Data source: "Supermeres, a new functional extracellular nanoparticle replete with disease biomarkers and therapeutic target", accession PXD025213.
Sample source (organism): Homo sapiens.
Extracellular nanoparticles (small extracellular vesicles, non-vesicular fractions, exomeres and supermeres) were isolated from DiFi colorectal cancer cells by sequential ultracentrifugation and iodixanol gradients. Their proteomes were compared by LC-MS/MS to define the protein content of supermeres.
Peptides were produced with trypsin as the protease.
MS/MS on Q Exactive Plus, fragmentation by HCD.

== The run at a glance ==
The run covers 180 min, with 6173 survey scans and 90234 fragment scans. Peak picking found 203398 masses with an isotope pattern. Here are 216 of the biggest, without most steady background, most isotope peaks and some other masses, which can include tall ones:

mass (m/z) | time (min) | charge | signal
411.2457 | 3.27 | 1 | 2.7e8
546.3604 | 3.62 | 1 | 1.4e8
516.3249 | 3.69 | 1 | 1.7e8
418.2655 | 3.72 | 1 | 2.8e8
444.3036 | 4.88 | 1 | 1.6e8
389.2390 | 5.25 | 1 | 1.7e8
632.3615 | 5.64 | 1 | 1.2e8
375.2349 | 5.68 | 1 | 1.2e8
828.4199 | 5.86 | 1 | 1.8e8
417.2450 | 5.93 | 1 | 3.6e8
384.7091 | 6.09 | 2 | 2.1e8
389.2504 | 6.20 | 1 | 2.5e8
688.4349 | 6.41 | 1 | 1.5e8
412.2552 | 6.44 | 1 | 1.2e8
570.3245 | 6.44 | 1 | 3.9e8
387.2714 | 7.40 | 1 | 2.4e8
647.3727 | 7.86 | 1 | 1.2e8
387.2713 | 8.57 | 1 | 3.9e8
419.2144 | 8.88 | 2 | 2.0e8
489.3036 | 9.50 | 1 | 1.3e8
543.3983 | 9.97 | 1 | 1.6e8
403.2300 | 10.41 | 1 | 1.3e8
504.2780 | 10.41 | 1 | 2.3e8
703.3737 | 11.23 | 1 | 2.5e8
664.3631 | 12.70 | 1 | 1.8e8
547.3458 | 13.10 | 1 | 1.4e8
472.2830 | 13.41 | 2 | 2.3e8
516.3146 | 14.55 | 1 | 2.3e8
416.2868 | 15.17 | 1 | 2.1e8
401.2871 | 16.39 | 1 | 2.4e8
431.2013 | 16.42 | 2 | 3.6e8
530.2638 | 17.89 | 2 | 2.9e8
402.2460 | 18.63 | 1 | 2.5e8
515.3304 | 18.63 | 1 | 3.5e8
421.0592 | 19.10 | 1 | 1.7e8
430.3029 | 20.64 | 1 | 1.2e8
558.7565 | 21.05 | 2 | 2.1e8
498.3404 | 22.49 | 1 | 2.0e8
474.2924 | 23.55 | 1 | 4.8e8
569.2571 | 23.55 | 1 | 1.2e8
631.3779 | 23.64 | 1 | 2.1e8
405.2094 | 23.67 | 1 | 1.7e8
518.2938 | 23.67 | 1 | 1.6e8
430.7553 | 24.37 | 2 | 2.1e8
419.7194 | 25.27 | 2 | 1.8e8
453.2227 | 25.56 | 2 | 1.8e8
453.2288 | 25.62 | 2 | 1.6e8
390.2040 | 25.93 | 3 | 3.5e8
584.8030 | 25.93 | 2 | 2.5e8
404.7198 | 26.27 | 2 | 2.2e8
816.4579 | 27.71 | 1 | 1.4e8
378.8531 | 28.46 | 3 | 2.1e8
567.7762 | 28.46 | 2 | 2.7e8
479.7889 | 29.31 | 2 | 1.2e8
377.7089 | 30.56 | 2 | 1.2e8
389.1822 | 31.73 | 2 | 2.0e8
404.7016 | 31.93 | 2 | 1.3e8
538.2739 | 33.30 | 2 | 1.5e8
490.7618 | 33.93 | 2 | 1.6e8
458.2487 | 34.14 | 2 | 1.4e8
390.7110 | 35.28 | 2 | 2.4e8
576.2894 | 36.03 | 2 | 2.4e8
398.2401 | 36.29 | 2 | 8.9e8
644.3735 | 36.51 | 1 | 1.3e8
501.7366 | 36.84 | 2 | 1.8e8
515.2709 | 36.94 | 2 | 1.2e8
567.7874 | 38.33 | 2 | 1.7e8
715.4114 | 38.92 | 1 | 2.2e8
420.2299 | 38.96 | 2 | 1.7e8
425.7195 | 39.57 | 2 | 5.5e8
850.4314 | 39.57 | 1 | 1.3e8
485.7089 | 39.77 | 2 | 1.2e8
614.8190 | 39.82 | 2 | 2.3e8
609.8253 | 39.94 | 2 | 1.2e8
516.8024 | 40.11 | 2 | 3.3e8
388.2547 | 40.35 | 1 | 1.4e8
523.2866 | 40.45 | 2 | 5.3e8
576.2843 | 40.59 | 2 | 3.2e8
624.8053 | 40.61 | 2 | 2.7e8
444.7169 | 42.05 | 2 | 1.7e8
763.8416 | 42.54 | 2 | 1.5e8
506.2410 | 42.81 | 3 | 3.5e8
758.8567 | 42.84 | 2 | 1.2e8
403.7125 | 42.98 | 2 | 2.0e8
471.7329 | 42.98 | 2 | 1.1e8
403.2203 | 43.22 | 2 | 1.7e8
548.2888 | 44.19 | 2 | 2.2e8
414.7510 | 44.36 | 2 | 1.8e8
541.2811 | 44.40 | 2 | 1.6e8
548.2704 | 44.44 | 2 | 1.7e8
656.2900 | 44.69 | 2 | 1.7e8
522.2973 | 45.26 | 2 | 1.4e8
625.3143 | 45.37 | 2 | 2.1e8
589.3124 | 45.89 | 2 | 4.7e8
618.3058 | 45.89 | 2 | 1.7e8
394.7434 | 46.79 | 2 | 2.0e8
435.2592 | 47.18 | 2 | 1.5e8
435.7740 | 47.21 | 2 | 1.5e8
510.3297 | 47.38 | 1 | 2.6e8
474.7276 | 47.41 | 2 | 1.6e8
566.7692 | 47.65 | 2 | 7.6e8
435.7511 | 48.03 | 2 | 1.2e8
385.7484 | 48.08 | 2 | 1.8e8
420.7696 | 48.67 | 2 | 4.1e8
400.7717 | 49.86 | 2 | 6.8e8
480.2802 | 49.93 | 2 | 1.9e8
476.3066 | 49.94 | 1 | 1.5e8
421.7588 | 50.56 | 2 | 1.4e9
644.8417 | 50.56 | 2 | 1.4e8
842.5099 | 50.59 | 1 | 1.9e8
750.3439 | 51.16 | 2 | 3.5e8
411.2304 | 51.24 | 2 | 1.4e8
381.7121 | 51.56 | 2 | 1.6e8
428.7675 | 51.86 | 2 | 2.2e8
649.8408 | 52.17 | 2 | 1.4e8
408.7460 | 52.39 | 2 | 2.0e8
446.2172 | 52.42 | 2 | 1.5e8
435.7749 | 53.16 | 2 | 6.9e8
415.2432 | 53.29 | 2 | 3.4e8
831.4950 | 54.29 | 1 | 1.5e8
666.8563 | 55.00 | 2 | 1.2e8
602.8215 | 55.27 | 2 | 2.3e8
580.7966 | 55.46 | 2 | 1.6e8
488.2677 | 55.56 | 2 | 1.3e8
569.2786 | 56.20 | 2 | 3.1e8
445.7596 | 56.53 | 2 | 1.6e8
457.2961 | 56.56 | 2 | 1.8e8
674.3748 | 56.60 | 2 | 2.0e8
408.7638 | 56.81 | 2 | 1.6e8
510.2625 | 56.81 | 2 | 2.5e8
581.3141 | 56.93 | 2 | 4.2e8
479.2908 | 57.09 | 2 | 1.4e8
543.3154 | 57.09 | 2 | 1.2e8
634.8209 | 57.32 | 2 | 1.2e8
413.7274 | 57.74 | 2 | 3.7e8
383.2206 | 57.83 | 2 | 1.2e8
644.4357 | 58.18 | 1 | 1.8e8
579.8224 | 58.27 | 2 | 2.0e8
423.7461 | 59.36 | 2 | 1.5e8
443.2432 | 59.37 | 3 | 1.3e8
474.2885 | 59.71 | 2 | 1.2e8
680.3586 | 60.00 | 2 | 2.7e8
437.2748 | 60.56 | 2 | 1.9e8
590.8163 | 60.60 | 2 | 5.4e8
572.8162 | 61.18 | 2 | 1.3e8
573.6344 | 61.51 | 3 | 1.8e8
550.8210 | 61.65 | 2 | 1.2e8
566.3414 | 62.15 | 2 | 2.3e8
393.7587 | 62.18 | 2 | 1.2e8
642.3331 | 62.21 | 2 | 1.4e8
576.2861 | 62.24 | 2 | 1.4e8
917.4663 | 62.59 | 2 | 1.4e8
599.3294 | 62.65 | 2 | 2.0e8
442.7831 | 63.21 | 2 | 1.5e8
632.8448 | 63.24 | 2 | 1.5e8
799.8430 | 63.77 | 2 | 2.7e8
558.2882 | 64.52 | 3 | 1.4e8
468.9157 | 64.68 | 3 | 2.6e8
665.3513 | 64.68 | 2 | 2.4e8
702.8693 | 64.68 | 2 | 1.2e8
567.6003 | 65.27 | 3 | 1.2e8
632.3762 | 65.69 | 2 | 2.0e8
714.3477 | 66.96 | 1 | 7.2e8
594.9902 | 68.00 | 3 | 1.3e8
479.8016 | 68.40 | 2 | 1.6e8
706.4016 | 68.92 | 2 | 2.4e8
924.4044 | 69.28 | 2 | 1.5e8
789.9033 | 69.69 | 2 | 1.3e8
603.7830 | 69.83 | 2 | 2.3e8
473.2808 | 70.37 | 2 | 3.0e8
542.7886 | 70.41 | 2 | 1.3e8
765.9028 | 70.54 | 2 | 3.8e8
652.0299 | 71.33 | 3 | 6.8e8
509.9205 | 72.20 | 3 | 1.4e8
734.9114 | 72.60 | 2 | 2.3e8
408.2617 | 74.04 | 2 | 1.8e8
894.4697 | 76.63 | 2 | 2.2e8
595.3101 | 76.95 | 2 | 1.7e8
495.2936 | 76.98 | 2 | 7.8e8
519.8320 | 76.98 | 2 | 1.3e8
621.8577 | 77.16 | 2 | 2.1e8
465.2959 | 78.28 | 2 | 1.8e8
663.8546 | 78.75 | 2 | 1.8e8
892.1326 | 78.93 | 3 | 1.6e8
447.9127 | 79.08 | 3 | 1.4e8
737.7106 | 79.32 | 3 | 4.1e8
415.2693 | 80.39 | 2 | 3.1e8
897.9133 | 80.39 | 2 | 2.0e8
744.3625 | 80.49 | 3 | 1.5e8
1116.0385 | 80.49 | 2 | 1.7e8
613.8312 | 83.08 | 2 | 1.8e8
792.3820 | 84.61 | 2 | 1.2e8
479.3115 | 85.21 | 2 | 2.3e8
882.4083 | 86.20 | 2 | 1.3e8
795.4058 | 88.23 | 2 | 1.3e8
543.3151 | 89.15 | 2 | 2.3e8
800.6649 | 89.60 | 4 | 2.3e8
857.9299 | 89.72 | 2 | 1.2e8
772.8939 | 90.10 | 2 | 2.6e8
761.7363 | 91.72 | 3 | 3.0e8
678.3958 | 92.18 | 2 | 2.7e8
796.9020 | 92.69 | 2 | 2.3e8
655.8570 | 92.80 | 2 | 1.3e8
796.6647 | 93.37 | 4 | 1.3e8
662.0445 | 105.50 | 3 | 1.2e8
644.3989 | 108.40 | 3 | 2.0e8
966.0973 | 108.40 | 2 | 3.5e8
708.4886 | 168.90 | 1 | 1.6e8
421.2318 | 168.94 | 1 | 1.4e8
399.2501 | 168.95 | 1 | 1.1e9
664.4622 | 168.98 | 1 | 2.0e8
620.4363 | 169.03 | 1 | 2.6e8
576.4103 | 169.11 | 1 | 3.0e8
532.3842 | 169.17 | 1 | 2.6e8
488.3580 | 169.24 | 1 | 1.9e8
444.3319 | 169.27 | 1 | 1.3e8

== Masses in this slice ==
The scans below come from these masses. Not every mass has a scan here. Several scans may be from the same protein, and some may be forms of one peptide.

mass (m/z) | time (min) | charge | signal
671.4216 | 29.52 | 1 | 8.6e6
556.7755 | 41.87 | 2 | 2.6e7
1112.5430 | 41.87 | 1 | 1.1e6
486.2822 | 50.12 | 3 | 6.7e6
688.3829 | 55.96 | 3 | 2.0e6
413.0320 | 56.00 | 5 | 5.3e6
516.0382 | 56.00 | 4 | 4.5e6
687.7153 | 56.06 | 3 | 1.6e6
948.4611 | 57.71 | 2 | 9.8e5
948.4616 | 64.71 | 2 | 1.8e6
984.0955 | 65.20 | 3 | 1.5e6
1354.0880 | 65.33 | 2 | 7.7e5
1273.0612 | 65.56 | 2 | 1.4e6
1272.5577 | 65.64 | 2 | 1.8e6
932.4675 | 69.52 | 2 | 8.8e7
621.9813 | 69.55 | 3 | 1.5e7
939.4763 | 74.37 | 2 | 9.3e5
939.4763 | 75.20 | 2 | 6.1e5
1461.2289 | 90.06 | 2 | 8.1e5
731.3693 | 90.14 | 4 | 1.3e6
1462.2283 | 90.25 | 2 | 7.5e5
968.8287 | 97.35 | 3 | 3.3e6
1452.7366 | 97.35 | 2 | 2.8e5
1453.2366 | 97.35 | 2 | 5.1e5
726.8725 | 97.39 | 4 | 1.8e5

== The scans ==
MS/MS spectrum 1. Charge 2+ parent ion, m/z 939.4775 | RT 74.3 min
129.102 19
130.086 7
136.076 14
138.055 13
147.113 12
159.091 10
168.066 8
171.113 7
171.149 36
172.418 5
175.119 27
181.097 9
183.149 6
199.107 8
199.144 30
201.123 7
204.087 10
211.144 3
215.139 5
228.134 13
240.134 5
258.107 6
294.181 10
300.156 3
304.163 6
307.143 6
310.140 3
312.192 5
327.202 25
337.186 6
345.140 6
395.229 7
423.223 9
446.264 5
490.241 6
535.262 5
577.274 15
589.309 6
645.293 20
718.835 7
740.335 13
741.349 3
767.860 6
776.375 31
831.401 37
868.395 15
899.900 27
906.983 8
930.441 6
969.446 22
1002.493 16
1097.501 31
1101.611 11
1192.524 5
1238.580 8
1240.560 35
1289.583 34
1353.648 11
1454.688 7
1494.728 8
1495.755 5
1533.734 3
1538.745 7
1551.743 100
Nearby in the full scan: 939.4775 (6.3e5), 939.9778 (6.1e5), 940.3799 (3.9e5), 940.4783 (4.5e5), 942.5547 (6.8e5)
Annotated peaks:
175.119 y1
304.163 y2
490.241 y3
577.274 y4
740.335 y5
868.395 y6
969.446 y7
1097.501 y8
1240.560 y9
1353.648 y10
1454.688 y11
1551.743 y12
776.375 y12^2
199.144 b2
327.202 b3
1533.734 y12-H2O
767.860 y12-NH3^2
831.401 y13-H2O^2
171.149 a2
171.113 internal-PT-CO
181.097 internal-PT-H2O
199.107 internal-PT
215.139 internal-TL
228.134 internal-VQ
294.181 internal-PTL-H2O
312.192 internal-PTL
136.076 imm Y
159.091 imm W
Top hit: VVQPTLE(+14.02)QTQYSWER
Certainty: 90%
Source protein: Diamine oxidase [copper-containing] (AOC1, P19801)

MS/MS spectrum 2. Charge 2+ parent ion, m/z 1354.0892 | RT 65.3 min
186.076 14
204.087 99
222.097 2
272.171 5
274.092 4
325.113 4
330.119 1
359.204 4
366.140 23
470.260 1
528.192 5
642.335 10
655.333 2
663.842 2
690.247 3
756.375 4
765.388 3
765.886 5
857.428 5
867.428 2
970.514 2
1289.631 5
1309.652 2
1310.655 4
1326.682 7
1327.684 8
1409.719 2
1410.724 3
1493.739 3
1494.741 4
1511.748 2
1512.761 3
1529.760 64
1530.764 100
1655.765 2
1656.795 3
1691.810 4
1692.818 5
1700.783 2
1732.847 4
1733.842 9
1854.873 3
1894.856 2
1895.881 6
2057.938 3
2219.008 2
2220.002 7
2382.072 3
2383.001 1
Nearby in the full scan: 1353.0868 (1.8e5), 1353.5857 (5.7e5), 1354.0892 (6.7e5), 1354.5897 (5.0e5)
Annotated peaks:
272.171 y2
359.204 y3
642.335 y5
756.375 y6
857.428 y7
970.514 y8
470.260 b4
765.388 b7-NH3
186.076 oxonium HexNAc-H2O
204.087 oxonium HexNAc
366.140 oxonium HexHexNAc
528.192 oxonium Hex2HexNAc
663.842 Y0^2
1326.682 Y0
1529.760 Y1
1732.847 Y2
2219.008 Y5
1327.684 Y0 isotope
1530.764 Y1 isotope
1733.842 Y2 isotope
2220.002 Y5 isotope
Top hit: LEN(+1378.48)ITNPWSPR at M+2
Certainty: 90%
Source protein: Diamine oxidase [copper-containing] (AOC1, P19801)

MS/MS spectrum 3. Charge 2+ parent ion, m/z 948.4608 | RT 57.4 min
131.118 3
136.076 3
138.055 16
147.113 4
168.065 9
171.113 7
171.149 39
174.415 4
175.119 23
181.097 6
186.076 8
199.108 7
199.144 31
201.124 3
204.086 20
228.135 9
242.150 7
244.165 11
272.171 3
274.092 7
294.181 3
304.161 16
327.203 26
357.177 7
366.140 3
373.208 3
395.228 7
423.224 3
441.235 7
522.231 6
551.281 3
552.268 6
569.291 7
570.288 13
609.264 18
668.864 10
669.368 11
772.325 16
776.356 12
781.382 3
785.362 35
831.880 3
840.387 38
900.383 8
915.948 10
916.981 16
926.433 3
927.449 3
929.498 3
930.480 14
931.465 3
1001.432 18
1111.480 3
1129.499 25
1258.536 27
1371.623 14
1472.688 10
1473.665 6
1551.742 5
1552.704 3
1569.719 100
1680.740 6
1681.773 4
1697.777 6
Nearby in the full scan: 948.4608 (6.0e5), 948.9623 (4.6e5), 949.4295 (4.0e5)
Against scan 1, this peptide measures about 17.97 Da heavier. Shared peaks include scan 1's b2, b3, y1 and y2. Shifted by that mass, divided by the ion's charge: scan 1's y9 to 1258.536, y10 to 1371.623, y12 to 1569.719, y12^2 to 785.362.
Annotated peaks:
175.119 y1
304.161 y2
522.231 y3
609.264 y4
772.325 y5
900.383 y6
1001.432 y7
1129.499 y8
1258.536 y9
1371.623 y10
1569.719 y12
785.362 y12^2
1697.777 y13
199.144 b2
327.203 b3
1111.480 y8-H2O
1552.704 y12-NH3
776.356 y12-H2O^2
1680.740 y13-NH3
840.387 y13-H2O^2
171.149 a2
171.113 internal-PT-CO
181.097 internal-PT-H2O
199.108 internal-PT
228.135 internal-VQ
441.235 internal-PTLE
569.291 internal-PTLEQ
136.076 imm Y
Top hit: VVQPTLEQTQYSW(+31.99)ER
Certainty: 90%
Source protein: Diamine oxidase [copper-containing] (AOC1, P19801)

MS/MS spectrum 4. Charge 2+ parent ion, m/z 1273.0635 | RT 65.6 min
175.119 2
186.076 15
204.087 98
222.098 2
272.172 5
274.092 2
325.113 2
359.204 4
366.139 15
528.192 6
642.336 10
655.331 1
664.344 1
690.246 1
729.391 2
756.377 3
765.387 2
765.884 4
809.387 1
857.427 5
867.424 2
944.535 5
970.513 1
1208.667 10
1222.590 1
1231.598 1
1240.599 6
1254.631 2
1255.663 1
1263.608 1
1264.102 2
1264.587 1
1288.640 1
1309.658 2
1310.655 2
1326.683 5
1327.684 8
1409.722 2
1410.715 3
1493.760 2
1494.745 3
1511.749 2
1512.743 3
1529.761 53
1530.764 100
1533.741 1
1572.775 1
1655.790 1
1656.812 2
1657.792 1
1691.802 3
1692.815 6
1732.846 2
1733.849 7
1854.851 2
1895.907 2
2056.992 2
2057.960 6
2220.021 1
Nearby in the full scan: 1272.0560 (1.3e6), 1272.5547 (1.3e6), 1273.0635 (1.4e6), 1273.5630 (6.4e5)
Annotated peaks:
175.119 y1
272.172 y2
359.204 y3
642.336 y5
756.377 y6
857.427 y7
970.513 y8
186.076 oxonium HexNAc-H2O
204.087 oxonium HexNAc
366.139 oxonium HexHexNAc
528.192 oxonium Hex2HexNAc
1326.683 Y0
1529.761 Y1
1732.846 Y2
1327.684 Y0 isotope
1530.764 Y1 isotope
1733.849 Y2 isotope
Top hit: LEN(+1216.42)ITNPWSPR at M+2
Certainty: 90%
Source protein: Diamine oxidase [copper-containing] (AOC1, P19801)

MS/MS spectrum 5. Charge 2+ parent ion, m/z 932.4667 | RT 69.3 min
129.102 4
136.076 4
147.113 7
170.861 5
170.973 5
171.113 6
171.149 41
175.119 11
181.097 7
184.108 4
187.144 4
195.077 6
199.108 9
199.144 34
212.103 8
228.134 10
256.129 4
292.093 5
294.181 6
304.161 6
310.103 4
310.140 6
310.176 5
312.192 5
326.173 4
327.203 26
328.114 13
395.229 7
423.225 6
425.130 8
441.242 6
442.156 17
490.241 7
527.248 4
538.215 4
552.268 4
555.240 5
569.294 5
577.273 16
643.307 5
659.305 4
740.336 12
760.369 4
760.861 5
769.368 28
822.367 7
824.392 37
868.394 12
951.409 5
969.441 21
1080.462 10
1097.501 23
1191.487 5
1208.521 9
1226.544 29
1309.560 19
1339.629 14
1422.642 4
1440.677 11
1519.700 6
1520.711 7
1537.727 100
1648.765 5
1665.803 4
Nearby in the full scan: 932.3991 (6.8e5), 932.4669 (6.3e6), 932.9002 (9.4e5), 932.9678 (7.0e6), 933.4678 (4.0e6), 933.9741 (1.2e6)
Relative to scan 1, this peptide measures about 14.02 Da lighter. Shared peaks include scan 1's y1, y2, y3, y4, y5, y6, y7 and y8. Shifted by that mass, divided by the ion's charge: that scan's y9 to 1226.544, y10 to 1339.629, y11 to 1440.677, y12 to 1537.727, y12^2 to 769.368.
Annotated peaks:
175.119 y1
304.161 y2
490.241 y3
577.273 y4
740.336 y5
868.394 y6
969.441 y7
1097.501 y8
1226.544 y9
1339.629 y10
1440.677 y11
1537.727 y12
769.368 y12^2
199.144 b2
327.203 b3
1520.711 y12-NH3
760.369 y12-H2O^2
760.861 y12-NH3^2
1648.765 y13-NH3
824.392 y13-H2O^2
310.176 b3-NH3
171.149 a2
171.113 internal-PT-CO
181.097 internal-PT-H2O
199.108 internal-PT
228.134 internal-VQ
294.181 internal-PTL-H2O
312.192 internal-PTL
569.294 internal-PTLEQ
136.076 imm Y
Top hit: VVQPTLEQTQYSWER
Certainty: 99%
Source protein: Diamine oxidase [copper-containing] (AOC1, P19801)

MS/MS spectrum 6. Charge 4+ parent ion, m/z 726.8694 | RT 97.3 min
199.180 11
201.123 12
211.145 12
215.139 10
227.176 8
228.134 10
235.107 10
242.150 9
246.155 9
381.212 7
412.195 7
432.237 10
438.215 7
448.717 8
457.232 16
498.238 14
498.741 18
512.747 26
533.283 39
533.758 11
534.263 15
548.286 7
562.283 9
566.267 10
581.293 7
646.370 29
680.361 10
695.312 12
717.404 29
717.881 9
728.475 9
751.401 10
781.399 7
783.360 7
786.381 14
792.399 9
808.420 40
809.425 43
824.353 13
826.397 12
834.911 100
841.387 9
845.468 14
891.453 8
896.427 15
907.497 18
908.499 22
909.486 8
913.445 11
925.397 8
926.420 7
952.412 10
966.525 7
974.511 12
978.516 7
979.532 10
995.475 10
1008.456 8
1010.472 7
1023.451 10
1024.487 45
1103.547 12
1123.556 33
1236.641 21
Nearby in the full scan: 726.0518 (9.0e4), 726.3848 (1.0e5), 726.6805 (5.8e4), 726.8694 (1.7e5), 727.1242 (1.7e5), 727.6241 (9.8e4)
Annotated peaks:
246.155 y2
432.237 y3
533.283 y4
646.370 y5
717.404 y6
845.468 y7
974.511 y8
1103.547 y9
786.381 y13^2
834.911 y14^2
891.453 y15^2
242.150 b2
781.399 b7
896.427 b8
448.717 b8^2
1024.487 b9
512.747 b9^2
1123.556 b10
562.283 b10^2
1236.641 b11
826.397 y14-NH3^2
211.145 internal-LP
215.139 internal-IT
228.134 internal-QV
438.215 internal-PPGW
695.312 internal-PPGWQE
Top hit: LQIHSMADQVLPPGWQEEQAITWAR
Certainty: 99%
Source protein: Diamine oxidase [copper-containing] (AOC1, P19801)

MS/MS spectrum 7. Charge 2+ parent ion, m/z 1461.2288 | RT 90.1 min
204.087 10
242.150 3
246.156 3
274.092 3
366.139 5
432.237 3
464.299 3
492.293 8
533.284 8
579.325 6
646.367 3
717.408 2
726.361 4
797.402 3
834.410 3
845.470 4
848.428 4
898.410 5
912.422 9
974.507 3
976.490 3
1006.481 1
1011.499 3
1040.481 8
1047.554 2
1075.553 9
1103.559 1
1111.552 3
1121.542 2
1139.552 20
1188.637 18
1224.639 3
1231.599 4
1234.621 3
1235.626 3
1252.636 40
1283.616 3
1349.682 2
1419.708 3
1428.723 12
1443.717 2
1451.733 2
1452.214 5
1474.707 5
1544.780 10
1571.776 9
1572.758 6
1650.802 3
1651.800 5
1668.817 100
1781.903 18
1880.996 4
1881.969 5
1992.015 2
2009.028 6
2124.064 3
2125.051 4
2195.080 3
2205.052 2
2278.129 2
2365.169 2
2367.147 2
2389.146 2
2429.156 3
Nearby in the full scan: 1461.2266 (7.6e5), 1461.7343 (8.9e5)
Annotated peaks:
246.156 y2
432.237 y3
533.284 y4
646.367 y5
717.408 y6
845.470 y7
974.507 y8
1103.559 y9
1231.599 y10
1474.707 y12
1571.776 y13
1668.817 y14
1781.903 y15
2009.028 y17
2124.064 y18
2195.080 y19
2429.156 y21
1283.616 y22^2
242.150 b2
492.293 b4
579.325 b5
726.361 b6
797.402 b7
912.422 b8
1040.481 b9
1139.552 b10
1252.636 b11
1349.682 b12
1650.802 y14-H2O
1651.800 y14-NH3
1992.015 y17-NH3
2278.129 y20-CH4SO
2365.169 y21-CH4SO
848.428 b8-CH4SO
976.490 b9-CH4SO
1075.553 b10-CH4SO
1121.542 b10-H2O
1188.637 b11-CH4SO
1234.621 b11-H2O
1428.723 b13-H2O
464.299 a4
1111.552 a10
1224.639 a11
1451.733 p-H2O^2
1452.214 p-NH3^2
1235.626 b11-H2O isotope
2125.051 y18 isotope
Top hit: LQIHSM(+15.99)ADQVLPPGWQEEQAITWAR at M+1
Certainty: 99%
Source protein: Diamine oxidase [copper-containing] (AOC1, P19801)

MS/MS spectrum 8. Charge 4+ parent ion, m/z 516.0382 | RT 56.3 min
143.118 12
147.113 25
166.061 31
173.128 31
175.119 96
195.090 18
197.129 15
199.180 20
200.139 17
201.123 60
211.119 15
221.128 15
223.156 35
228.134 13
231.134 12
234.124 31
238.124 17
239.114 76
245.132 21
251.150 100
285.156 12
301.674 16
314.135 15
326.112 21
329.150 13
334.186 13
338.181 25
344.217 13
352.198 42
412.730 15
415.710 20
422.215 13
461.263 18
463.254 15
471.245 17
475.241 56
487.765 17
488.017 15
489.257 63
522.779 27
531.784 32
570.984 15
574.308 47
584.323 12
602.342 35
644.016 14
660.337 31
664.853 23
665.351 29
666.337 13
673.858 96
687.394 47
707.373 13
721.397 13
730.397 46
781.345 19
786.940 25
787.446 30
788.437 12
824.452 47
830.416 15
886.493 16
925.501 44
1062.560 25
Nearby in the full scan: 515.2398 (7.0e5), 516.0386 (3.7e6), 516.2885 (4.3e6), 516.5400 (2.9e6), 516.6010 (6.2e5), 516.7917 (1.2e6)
Annotated peaks:
175.119 y1
338.181 y2
475.241 y3
238.124 y3^2
574.308 y4
687.394 y5
824.452 y6
412.730 y6^2
925.501 y7
463.254 y7^2
1062.560 y8
531.784 y8^2
673.858 y11^2
730.397 y12^2
786.940 y13^2
487.765 y16^4
251.150 b2
352.198 b3
489.257 b4
245.132 b4^2
602.342 b5
301.674 b5^2
886.493 b8
522.779 y8-H2O^2
664.853 y11-H2O^2
665.351 y11-NH3^2
721.397 y12-H2O^2
334.186 b3-H2O
471.245 b4-H2O
223.156 a2
461.263 a4
200.139 internal-NI-CO
211.119 internal-HT-CO
228.134 internal-NI
239.114 internal-HT
285.156 internal-IGN
422.215 internal-GNIH
488.017 y16^4 isotope
787.446 y13^2 isotope
Top hit: LHTHLIGNIHTHLVHYR
Certainty: 99%
Source protein: Diamine oxidase [copper-containing] (AOC1, P19801)

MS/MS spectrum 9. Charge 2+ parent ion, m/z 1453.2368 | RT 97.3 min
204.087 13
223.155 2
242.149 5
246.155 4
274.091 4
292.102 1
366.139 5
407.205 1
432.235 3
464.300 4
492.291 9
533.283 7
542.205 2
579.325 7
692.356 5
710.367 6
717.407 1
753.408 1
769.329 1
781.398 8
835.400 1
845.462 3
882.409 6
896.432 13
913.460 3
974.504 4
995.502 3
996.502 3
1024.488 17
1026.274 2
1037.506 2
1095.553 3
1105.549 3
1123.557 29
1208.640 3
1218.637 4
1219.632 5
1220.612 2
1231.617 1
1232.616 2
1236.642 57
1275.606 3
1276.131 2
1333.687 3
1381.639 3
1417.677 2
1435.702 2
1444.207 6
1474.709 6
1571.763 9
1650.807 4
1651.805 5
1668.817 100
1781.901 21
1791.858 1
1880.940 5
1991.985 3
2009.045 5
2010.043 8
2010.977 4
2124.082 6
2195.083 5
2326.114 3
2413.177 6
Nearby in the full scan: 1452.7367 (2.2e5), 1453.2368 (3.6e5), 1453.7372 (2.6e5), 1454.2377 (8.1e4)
Annotated peaks:
246.155 y2
432.235 y3
533.283 y4
717.407 y6
845.462 y7
974.504 y8
1231.617 y10
1417.677 y11
1474.709 y12
1571.763 y13
1668.817 y14
1781.901 y15
1880.940 y16
2009.045 y17
2124.082 y18
2195.083 y19
2326.114 y20
2413.177 y21
1275.606 y22^2
242.149 b2
492.291 b4
579.325 b5
710.367 b6
781.398 b7
896.432 b8
1024.488 b9
1123.557 b10
1236.642 b11
1333.687 b12
1650.807 y14-H2O
1651.805 y14-NH3
1991.985 y17-NH3
996.502 y17-NH3^2
692.356 b6-H2O
1105.549 b10-H2O
1218.637 b11-H2O
1219.632 b11-NH3
464.300 a4
753.408 a7
1208.640 a11
1444.207 p-NH3^2
1232.616 y10 isotope
2010.043 y17 isotope
Top hit: LQIHSMADQVLPPGWQEEQAITWAR at M+1
Certainty: 99%
Source protein: Diamine oxidase [copper-containing] (AOC1, P19801)

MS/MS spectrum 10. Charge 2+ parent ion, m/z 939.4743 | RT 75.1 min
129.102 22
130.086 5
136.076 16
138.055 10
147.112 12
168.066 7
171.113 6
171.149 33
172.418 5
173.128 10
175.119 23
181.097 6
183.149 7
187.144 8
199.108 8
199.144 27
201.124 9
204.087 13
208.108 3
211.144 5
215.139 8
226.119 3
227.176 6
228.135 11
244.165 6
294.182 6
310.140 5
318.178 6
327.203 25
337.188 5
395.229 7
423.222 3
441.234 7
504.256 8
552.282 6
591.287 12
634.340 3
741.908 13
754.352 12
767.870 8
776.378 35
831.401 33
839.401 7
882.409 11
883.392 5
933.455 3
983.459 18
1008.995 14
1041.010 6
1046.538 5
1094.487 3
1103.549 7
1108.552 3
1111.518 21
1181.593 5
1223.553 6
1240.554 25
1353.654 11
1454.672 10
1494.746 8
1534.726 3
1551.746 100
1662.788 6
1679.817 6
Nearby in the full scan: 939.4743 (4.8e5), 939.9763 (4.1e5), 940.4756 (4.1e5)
Same precursor as scan 1. A modification may sit on another residue here, which would move the fragments between the two sites. Shared peaks include that scan's b2, b3, y1, y9, y10, y12 and y12^2.
Annotated peaks:
175.119 y1
318.178 y2
504.256 y3
591.287 y4
754.352 y5
882.409 y6
983.459 y7
1111.518 y8
1240.554 y9
1353.654 y10
1551.746 y12
776.378 y12^2
1679.817 y13
199.144 b2
327.203 b3
1094.487 y8-NH3
1534.726 y12-NH3
767.870 y12-NH3^2
1662.788 y13-NH3
831.401 y13-H2O^2
171.149 a2
171.113 internal-PT-CO
181.097 internal-PT-H2O
187.144 internal-TL-CO
199.108 internal-PT
215.139 internal-TL
226.119 internal-QP
228.135 internal-VQ
441.234 internal-PTLE
136.076 imm Y
Top hit: VVQPTLEQTQYSWE(+14.02)R
Certainty: 90%
Source protein: Diamine oxidase [copper-containing] (AOC1, P19801)

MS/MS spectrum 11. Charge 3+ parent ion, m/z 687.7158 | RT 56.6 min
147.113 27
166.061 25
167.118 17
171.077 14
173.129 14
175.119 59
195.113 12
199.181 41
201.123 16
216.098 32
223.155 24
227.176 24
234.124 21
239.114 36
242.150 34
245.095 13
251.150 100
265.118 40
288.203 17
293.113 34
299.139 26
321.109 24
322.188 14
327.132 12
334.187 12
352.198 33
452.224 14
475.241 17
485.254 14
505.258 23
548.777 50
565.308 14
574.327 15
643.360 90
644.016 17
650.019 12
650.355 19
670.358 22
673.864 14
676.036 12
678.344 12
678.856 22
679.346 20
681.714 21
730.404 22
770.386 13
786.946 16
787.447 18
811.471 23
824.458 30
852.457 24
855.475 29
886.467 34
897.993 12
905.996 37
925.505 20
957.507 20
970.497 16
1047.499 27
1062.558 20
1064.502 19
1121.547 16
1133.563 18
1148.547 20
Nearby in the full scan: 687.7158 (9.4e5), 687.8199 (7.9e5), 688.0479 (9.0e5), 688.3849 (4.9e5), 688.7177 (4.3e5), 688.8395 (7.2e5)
Same neutral mass as scan 8, at another charge and at about the same time. Shared peaks include that scan's y1, y3, y6, y7, y8, y11^2, y12^2 and y13^2.
Annotated peaks:
175.119 y1
475.241 y3
824.458 y6
925.505 y7
1062.558 y8
673.864 y11^2
730.404 y12^2
786.946 y13^2
855.475 y14^2
905.996 y15^2
650.019 y16^3
251.150 b2
352.198 b3
670.358 y5-NH3
334.187 b3-H2O
223.155 a2
681.714 p-H2O^3
650.355 y16^3 isotope
787.447 y13^2 isotope
Top hit: LHTHLIGNIHTHLVHYR
Certainty: 99%
Source protein: Diamine oxidase [copper-containing] (AOC1, P19801)

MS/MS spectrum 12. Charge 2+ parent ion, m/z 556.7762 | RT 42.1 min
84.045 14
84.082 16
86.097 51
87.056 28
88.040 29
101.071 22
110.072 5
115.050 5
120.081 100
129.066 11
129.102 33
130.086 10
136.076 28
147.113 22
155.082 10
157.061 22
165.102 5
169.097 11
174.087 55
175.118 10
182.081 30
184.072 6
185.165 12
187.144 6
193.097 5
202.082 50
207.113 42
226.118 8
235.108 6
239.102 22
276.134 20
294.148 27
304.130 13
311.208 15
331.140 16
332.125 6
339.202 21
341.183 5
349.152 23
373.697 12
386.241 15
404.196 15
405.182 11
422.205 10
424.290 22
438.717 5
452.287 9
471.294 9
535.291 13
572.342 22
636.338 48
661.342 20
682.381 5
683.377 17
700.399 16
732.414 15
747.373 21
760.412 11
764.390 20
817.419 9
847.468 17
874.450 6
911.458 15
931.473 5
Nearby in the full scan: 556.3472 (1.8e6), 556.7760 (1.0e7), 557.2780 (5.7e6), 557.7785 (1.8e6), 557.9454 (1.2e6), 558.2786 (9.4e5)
Annotated peaks:
147.113 y1
294.148 y2
422.205 y3
535.291 y4
636.338 y5
764.390 y6
911.458 y7
202.082 b2
349.152 b3
129.102 y1-H2O
130.086 y1-NH3
404.196 y3-H2O
405.182 y3-NH3
471.294 y4-CH4SO
572.342 y5-CH4SO
700.399 y6-CH4SO
747.373 y6-NH3
373.697 y6-H2O^2
847.468 y7-CH4SO
184.072 b2-H2O
331.140 b3-H2O
332.125 b3-NH3
87.056 a1
174.087 a2
207.113 internal-SF-CO
235.108 internal-SF
276.134 internal-FQ
84.045 imm Q-NH3
84.082 imm K-NH3
86.097 imm L/I
101.071 imm Q
120.081 imm F
Top hit: NSFQTLQM(+15.99)K
Certainty: 99%
Source protein: Diamine oxidase [copper-containing] (AOC1, P19801)

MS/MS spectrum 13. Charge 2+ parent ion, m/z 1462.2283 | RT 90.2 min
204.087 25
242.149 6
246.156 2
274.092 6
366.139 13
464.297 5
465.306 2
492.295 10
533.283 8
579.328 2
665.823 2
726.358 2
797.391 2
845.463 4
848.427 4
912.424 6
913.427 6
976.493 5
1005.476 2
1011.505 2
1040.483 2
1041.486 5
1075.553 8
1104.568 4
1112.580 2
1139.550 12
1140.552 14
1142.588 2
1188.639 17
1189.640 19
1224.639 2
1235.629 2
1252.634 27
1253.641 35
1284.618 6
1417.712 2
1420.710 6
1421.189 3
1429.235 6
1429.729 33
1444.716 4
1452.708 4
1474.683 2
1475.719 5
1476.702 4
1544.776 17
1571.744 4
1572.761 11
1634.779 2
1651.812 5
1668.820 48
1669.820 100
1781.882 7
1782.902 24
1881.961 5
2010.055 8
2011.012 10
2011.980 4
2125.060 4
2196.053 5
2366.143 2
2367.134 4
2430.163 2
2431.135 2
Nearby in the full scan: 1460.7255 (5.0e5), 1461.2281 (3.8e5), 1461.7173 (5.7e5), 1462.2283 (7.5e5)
Annotated peaks:
246.156 y2
533.283 y4
845.463 y7
1475.719 y12
1572.761 y13
1669.820 y14
1782.902 y15
1881.961 y16
2125.060 y18
2196.053 y19
2430.163 y21
242.149 b2
492.295 b4
579.328 b5
726.358 b6
797.391 b7
912.424 b8
1040.483 b9
1139.550 b10
1252.634 b11
1651.812 y14-H2O
2366.143 y21-CH4SO
848.427 b8-CH4SO
1075.553 b10-CH4SO
1188.639 b11-CH4SO
1235.629 b11-NH3
1429.729 b13-NH3
464.297 a4
1224.639 a11
1452.708 p-NH3^2
913.427 b8 isotope
1041.486 b9 isotope
1140.552 b10 isotope
1189.640 b11-CH4SO isotope
1253.641 b11 isotope
2367.134 y21-CH4SO isotope
Top hit: LQIHSM(+15.99)ADQVLPPGWQ(+0.98)EEQAITWAR at M+2
Certainty: 75%
Also possible: LQIHSM(+15.99)ADQVLPPGWQEEQAITWAR at M+3 (10%)
Source protein: Diamine oxidase [copper-containing] (AOC1, P19801)

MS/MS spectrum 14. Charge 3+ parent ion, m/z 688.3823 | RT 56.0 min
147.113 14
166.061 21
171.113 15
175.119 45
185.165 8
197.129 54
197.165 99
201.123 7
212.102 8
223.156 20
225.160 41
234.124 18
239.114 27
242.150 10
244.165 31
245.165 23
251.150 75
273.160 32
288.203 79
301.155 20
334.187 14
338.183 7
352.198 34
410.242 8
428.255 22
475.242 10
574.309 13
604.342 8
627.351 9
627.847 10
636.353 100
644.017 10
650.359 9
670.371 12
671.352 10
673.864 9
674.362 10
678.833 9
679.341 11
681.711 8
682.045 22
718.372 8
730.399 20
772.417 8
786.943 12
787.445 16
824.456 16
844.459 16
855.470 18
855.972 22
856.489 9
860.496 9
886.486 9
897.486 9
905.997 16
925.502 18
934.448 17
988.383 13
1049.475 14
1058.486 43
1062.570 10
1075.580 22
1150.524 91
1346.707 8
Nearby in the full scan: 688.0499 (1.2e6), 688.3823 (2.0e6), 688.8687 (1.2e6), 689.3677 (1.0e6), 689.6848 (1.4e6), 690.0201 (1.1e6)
Annotated peaks:
175.119 y1
338.183 y2
475.242 y3
574.309 y4
824.456 y6
925.502 y7
1062.570 y8
1346.707 y11
673.864 y11^2
730.399 y12^2
786.943 y13^2
855.470 y14^2
905.997 y15^2
251.150 b2
352.198 b3
886.486 b8
670.371 y5-NH3
897.486 y15-NH3^2
334.187 b3-H2O
223.156 a2
681.711 p-H2O^3
682.045 p-NH3^3
674.362 y11^2 isotope
787.445 y13^2 isotope
855.972 y14^2 isotope
Top hit: LHTHLIGNIHTHLVHYR at M+2
Certainty: 99%
Source protein: Diamine oxidase [copper-containing] (AOC1, P19801)

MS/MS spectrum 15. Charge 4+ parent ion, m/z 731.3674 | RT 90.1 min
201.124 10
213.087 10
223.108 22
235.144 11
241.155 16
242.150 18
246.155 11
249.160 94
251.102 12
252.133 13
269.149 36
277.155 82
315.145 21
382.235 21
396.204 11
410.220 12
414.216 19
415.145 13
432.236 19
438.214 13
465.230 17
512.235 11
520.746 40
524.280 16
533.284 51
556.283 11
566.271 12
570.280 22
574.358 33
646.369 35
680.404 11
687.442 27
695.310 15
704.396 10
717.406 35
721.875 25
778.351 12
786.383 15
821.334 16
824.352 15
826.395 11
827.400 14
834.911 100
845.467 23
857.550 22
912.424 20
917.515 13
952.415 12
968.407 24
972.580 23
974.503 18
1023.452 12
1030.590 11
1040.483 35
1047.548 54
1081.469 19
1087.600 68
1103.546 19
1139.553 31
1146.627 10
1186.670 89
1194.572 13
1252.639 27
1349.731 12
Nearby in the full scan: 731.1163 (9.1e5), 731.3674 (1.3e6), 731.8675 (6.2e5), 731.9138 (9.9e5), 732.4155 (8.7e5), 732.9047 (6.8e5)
Annotated peaks:
246.155 y2
432.236 y3
533.284 y4
646.369 y5
717.406 y6
845.467 y7
974.503 y8
1103.546 y9
786.383 y13^2
834.911 y14^2
242.150 b2
912.424 b8
1040.483 b9
520.746 b9^2
1139.553 b10
570.280 b10^2
1252.639 b11
826.395 y14-NH3^2
1023.452 b9-NH3
512.235 b9-NH3^2
252.133 internal-PPG
438.214 internal-PPGW
566.271 internal-PPGWQ
Top hit: LQIHSM(+15.99)ADQVLPPGWQEEQAITWAR at M+2
Certainty: 99%
Source protein: Diamine oxidase [copper-containing] (AOC1, P19801)

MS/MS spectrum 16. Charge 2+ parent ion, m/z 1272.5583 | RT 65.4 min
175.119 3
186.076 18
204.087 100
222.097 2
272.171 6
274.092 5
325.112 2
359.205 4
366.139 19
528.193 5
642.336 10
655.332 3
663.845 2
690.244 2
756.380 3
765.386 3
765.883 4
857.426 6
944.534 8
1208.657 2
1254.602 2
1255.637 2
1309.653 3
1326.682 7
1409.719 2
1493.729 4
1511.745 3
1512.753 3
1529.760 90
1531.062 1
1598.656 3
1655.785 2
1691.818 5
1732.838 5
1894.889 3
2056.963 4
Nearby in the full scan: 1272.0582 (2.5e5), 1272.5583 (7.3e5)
Annotated peaks:
175.119 y1
272.171 y2
359.205 y3
642.336 y5
756.380 y6
857.426 y7
186.076 oxonium HexNAc-H2O
204.087 oxonium HexNAc
366.139 oxonium HexHexNAc
528.193 oxonium Hex2HexNAc
663.845 Y0^2
1326.682 Y0
1529.760 Y1
1732.838 Y2
1894.889 Y3
Top hit: LEN(+1216.42)ITNPWSPR at M+1
Certainty: 90%
Source protein: Diamine oxidase [copper-containing] (AOC1, P19801)

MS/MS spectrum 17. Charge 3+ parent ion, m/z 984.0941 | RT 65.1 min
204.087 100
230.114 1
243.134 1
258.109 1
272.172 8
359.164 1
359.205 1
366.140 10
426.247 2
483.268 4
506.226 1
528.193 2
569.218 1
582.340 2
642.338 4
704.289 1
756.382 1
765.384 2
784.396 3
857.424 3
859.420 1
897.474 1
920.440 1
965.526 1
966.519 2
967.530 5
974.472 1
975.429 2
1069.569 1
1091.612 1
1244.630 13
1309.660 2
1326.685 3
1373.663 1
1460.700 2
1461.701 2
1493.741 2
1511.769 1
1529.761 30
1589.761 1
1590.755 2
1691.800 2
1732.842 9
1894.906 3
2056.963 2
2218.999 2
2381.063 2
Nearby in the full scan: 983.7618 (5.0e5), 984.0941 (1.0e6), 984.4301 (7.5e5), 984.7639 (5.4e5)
Annotated peaks:
272.172 y2
359.205 y3
642.338 y5
756.382 y6
857.424 y7
243.134 b2
765.384 b7-NH3
204.087 oxonium HexNAc
366.140 oxonium HexHexNAc
528.193 oxonium Hex2HexNAc
1326.685 Y0
1529.761 Y1
1732.842 Y2
1894.906 Y3
2056.963 Y4
2218.999 Y5
Top hit: LEN(+1622.58)ITNPWSPR at M+1
Certainty: 90%
Source protein: Diamine oxidase [copper-containing] (AOC1, P19801)

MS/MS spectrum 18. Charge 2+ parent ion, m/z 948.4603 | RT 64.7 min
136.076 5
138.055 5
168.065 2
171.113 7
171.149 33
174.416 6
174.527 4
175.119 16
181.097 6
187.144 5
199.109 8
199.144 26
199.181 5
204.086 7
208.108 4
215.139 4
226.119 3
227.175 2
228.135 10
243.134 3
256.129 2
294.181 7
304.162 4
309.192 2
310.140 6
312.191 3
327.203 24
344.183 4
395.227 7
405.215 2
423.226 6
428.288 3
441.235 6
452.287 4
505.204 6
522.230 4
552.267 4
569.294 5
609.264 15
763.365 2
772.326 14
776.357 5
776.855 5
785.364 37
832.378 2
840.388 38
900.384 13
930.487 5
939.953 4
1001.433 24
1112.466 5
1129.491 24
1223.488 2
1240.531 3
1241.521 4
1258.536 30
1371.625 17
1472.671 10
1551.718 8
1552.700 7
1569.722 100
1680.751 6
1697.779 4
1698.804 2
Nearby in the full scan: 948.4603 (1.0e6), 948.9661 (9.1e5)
The same precursor as scan 3, but 7 min later. Shared peaks include that scan's y6, y7, y8, y9, y10, y12, y12^2 and y13.
Annotated peaks:
175.119 y1
304.162 y2
522.230 y3
609.264 y4
772.326 y5
900.384 y6
1001.433 y7
1129.491 y8
1258.536 y9
1371.625 y10
1472.671 y11
1569.722 y12
785.364 y12^2
1697.779 y13
199.144 b2
327.203 b3
505.204 y3-NH3
1112.466 y8-NH3
1240.531 y9-H2O
1551.718 y12-H2O
1552.700 y12-NH3
776.357 y12-H2O^2
776.855 y12-NH3^2
1680.751 y13-NH3
840.388 y13-H2O^2
309.192 b3-H2O
171.149 a2
939.953 p-NH3^2
171.113 internal-PT-CO
181.097 internal-PT-H2O
187.144 internal-TL-CO
199.109 internal-PT
215.139 internal-TL
226.119 internal-QP
228.135 internal-VQ
243.134 internal-LE
294.181 internal-PTL-H2O
312.191 internal-PTL
344.183 internal-TLE
441.235 internal-PTLE
569.294 internal-PTLEQ
136.076 imm Y
Top hit: VVQPTLEQTQYSW(+31.99)ER
Certainty: 90%
Source protein: Diamine oxidase [copper-containing] (AOC1, P19801)

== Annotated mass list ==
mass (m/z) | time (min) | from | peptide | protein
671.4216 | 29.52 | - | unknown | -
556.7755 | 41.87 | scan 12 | NSFQTLQM(+15.99)K | AOC1
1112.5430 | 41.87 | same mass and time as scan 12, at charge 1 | NSFQTLQM(+15.99)K | AOC1
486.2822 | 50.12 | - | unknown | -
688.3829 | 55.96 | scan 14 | LHTHLIGNIHTHLVHYR at M+2 | AOC1
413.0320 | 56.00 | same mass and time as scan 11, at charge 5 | LHTHLIGNIHTHLVHYR | AOC1
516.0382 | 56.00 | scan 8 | LHTHLIGNIHTHLVHYR | AOC1
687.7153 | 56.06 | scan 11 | LHTHLIGNIHTHLVHYR | AOC1
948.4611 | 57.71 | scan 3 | VVQPTLEQTQYSW(+31.99)ER | AOC1
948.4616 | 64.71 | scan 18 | VVQPTLEQTQYSW(+31.99)ER | AOC1
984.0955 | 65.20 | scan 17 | LEN(+1622.58)ITNPWSPR at M+1 | AOC1
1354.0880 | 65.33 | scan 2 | LEN(+1378.48)ITNPWSPR at M+2 | AOC1
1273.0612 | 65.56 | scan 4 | LEN(+1216.42)ITNPWSPR at M+2 | AOC1
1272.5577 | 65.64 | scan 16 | LEN(+1216.42)ITNPWSPR at M+1 | AOC1
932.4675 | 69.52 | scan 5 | VVQPTLEQTQYSWER | AOC1
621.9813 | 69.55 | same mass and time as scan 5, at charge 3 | VVQPTLEQTQYSWER | AOC1
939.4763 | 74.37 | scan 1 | VVQPTLE(+14.02)QTQYSWER | AOC1
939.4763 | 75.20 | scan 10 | VVQPTLEQTQYSWE(+14.02)R | AOC1
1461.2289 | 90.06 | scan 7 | LQIHSM(+15.99)ADQVLPPGWQEEQAITWAR at M+1 | AOC1
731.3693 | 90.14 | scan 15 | LQIHSM(+15.99)ADQVLPPGWQEEQAITWAR at M+2 | AOC1
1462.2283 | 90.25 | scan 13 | LQIHSM(+15.99)ADQVLPPGWQ(+0.98)EEQAITWAR at M+2 (uncertain) | AOC1
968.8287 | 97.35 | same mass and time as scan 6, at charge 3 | LQIHSMADQVLPPGWQEEQAITWAR | AOC1
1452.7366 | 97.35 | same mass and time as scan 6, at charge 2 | LQIHSMADQVLPPGWQEEQAITWAR | AOC1
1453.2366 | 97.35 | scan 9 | LQIHSMADQVLPPGWQEEQAITWAR at M+1 | AOC1
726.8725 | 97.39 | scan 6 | LQIHSMADQVLPPGWQEEQAITWAR | AOC1

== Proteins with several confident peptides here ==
- Scans 1, 2, 3, 4, 5, 6, 7, 8, 9, 10, 11, 12, 13, 14, 15, 16, 17 and 18: 5 peptides of Diamine oxidase [copper-containing] (AOC1, P19801). These scans cover residues 501-517, 527-546, 549-563 and 595-619 of its 751 residues.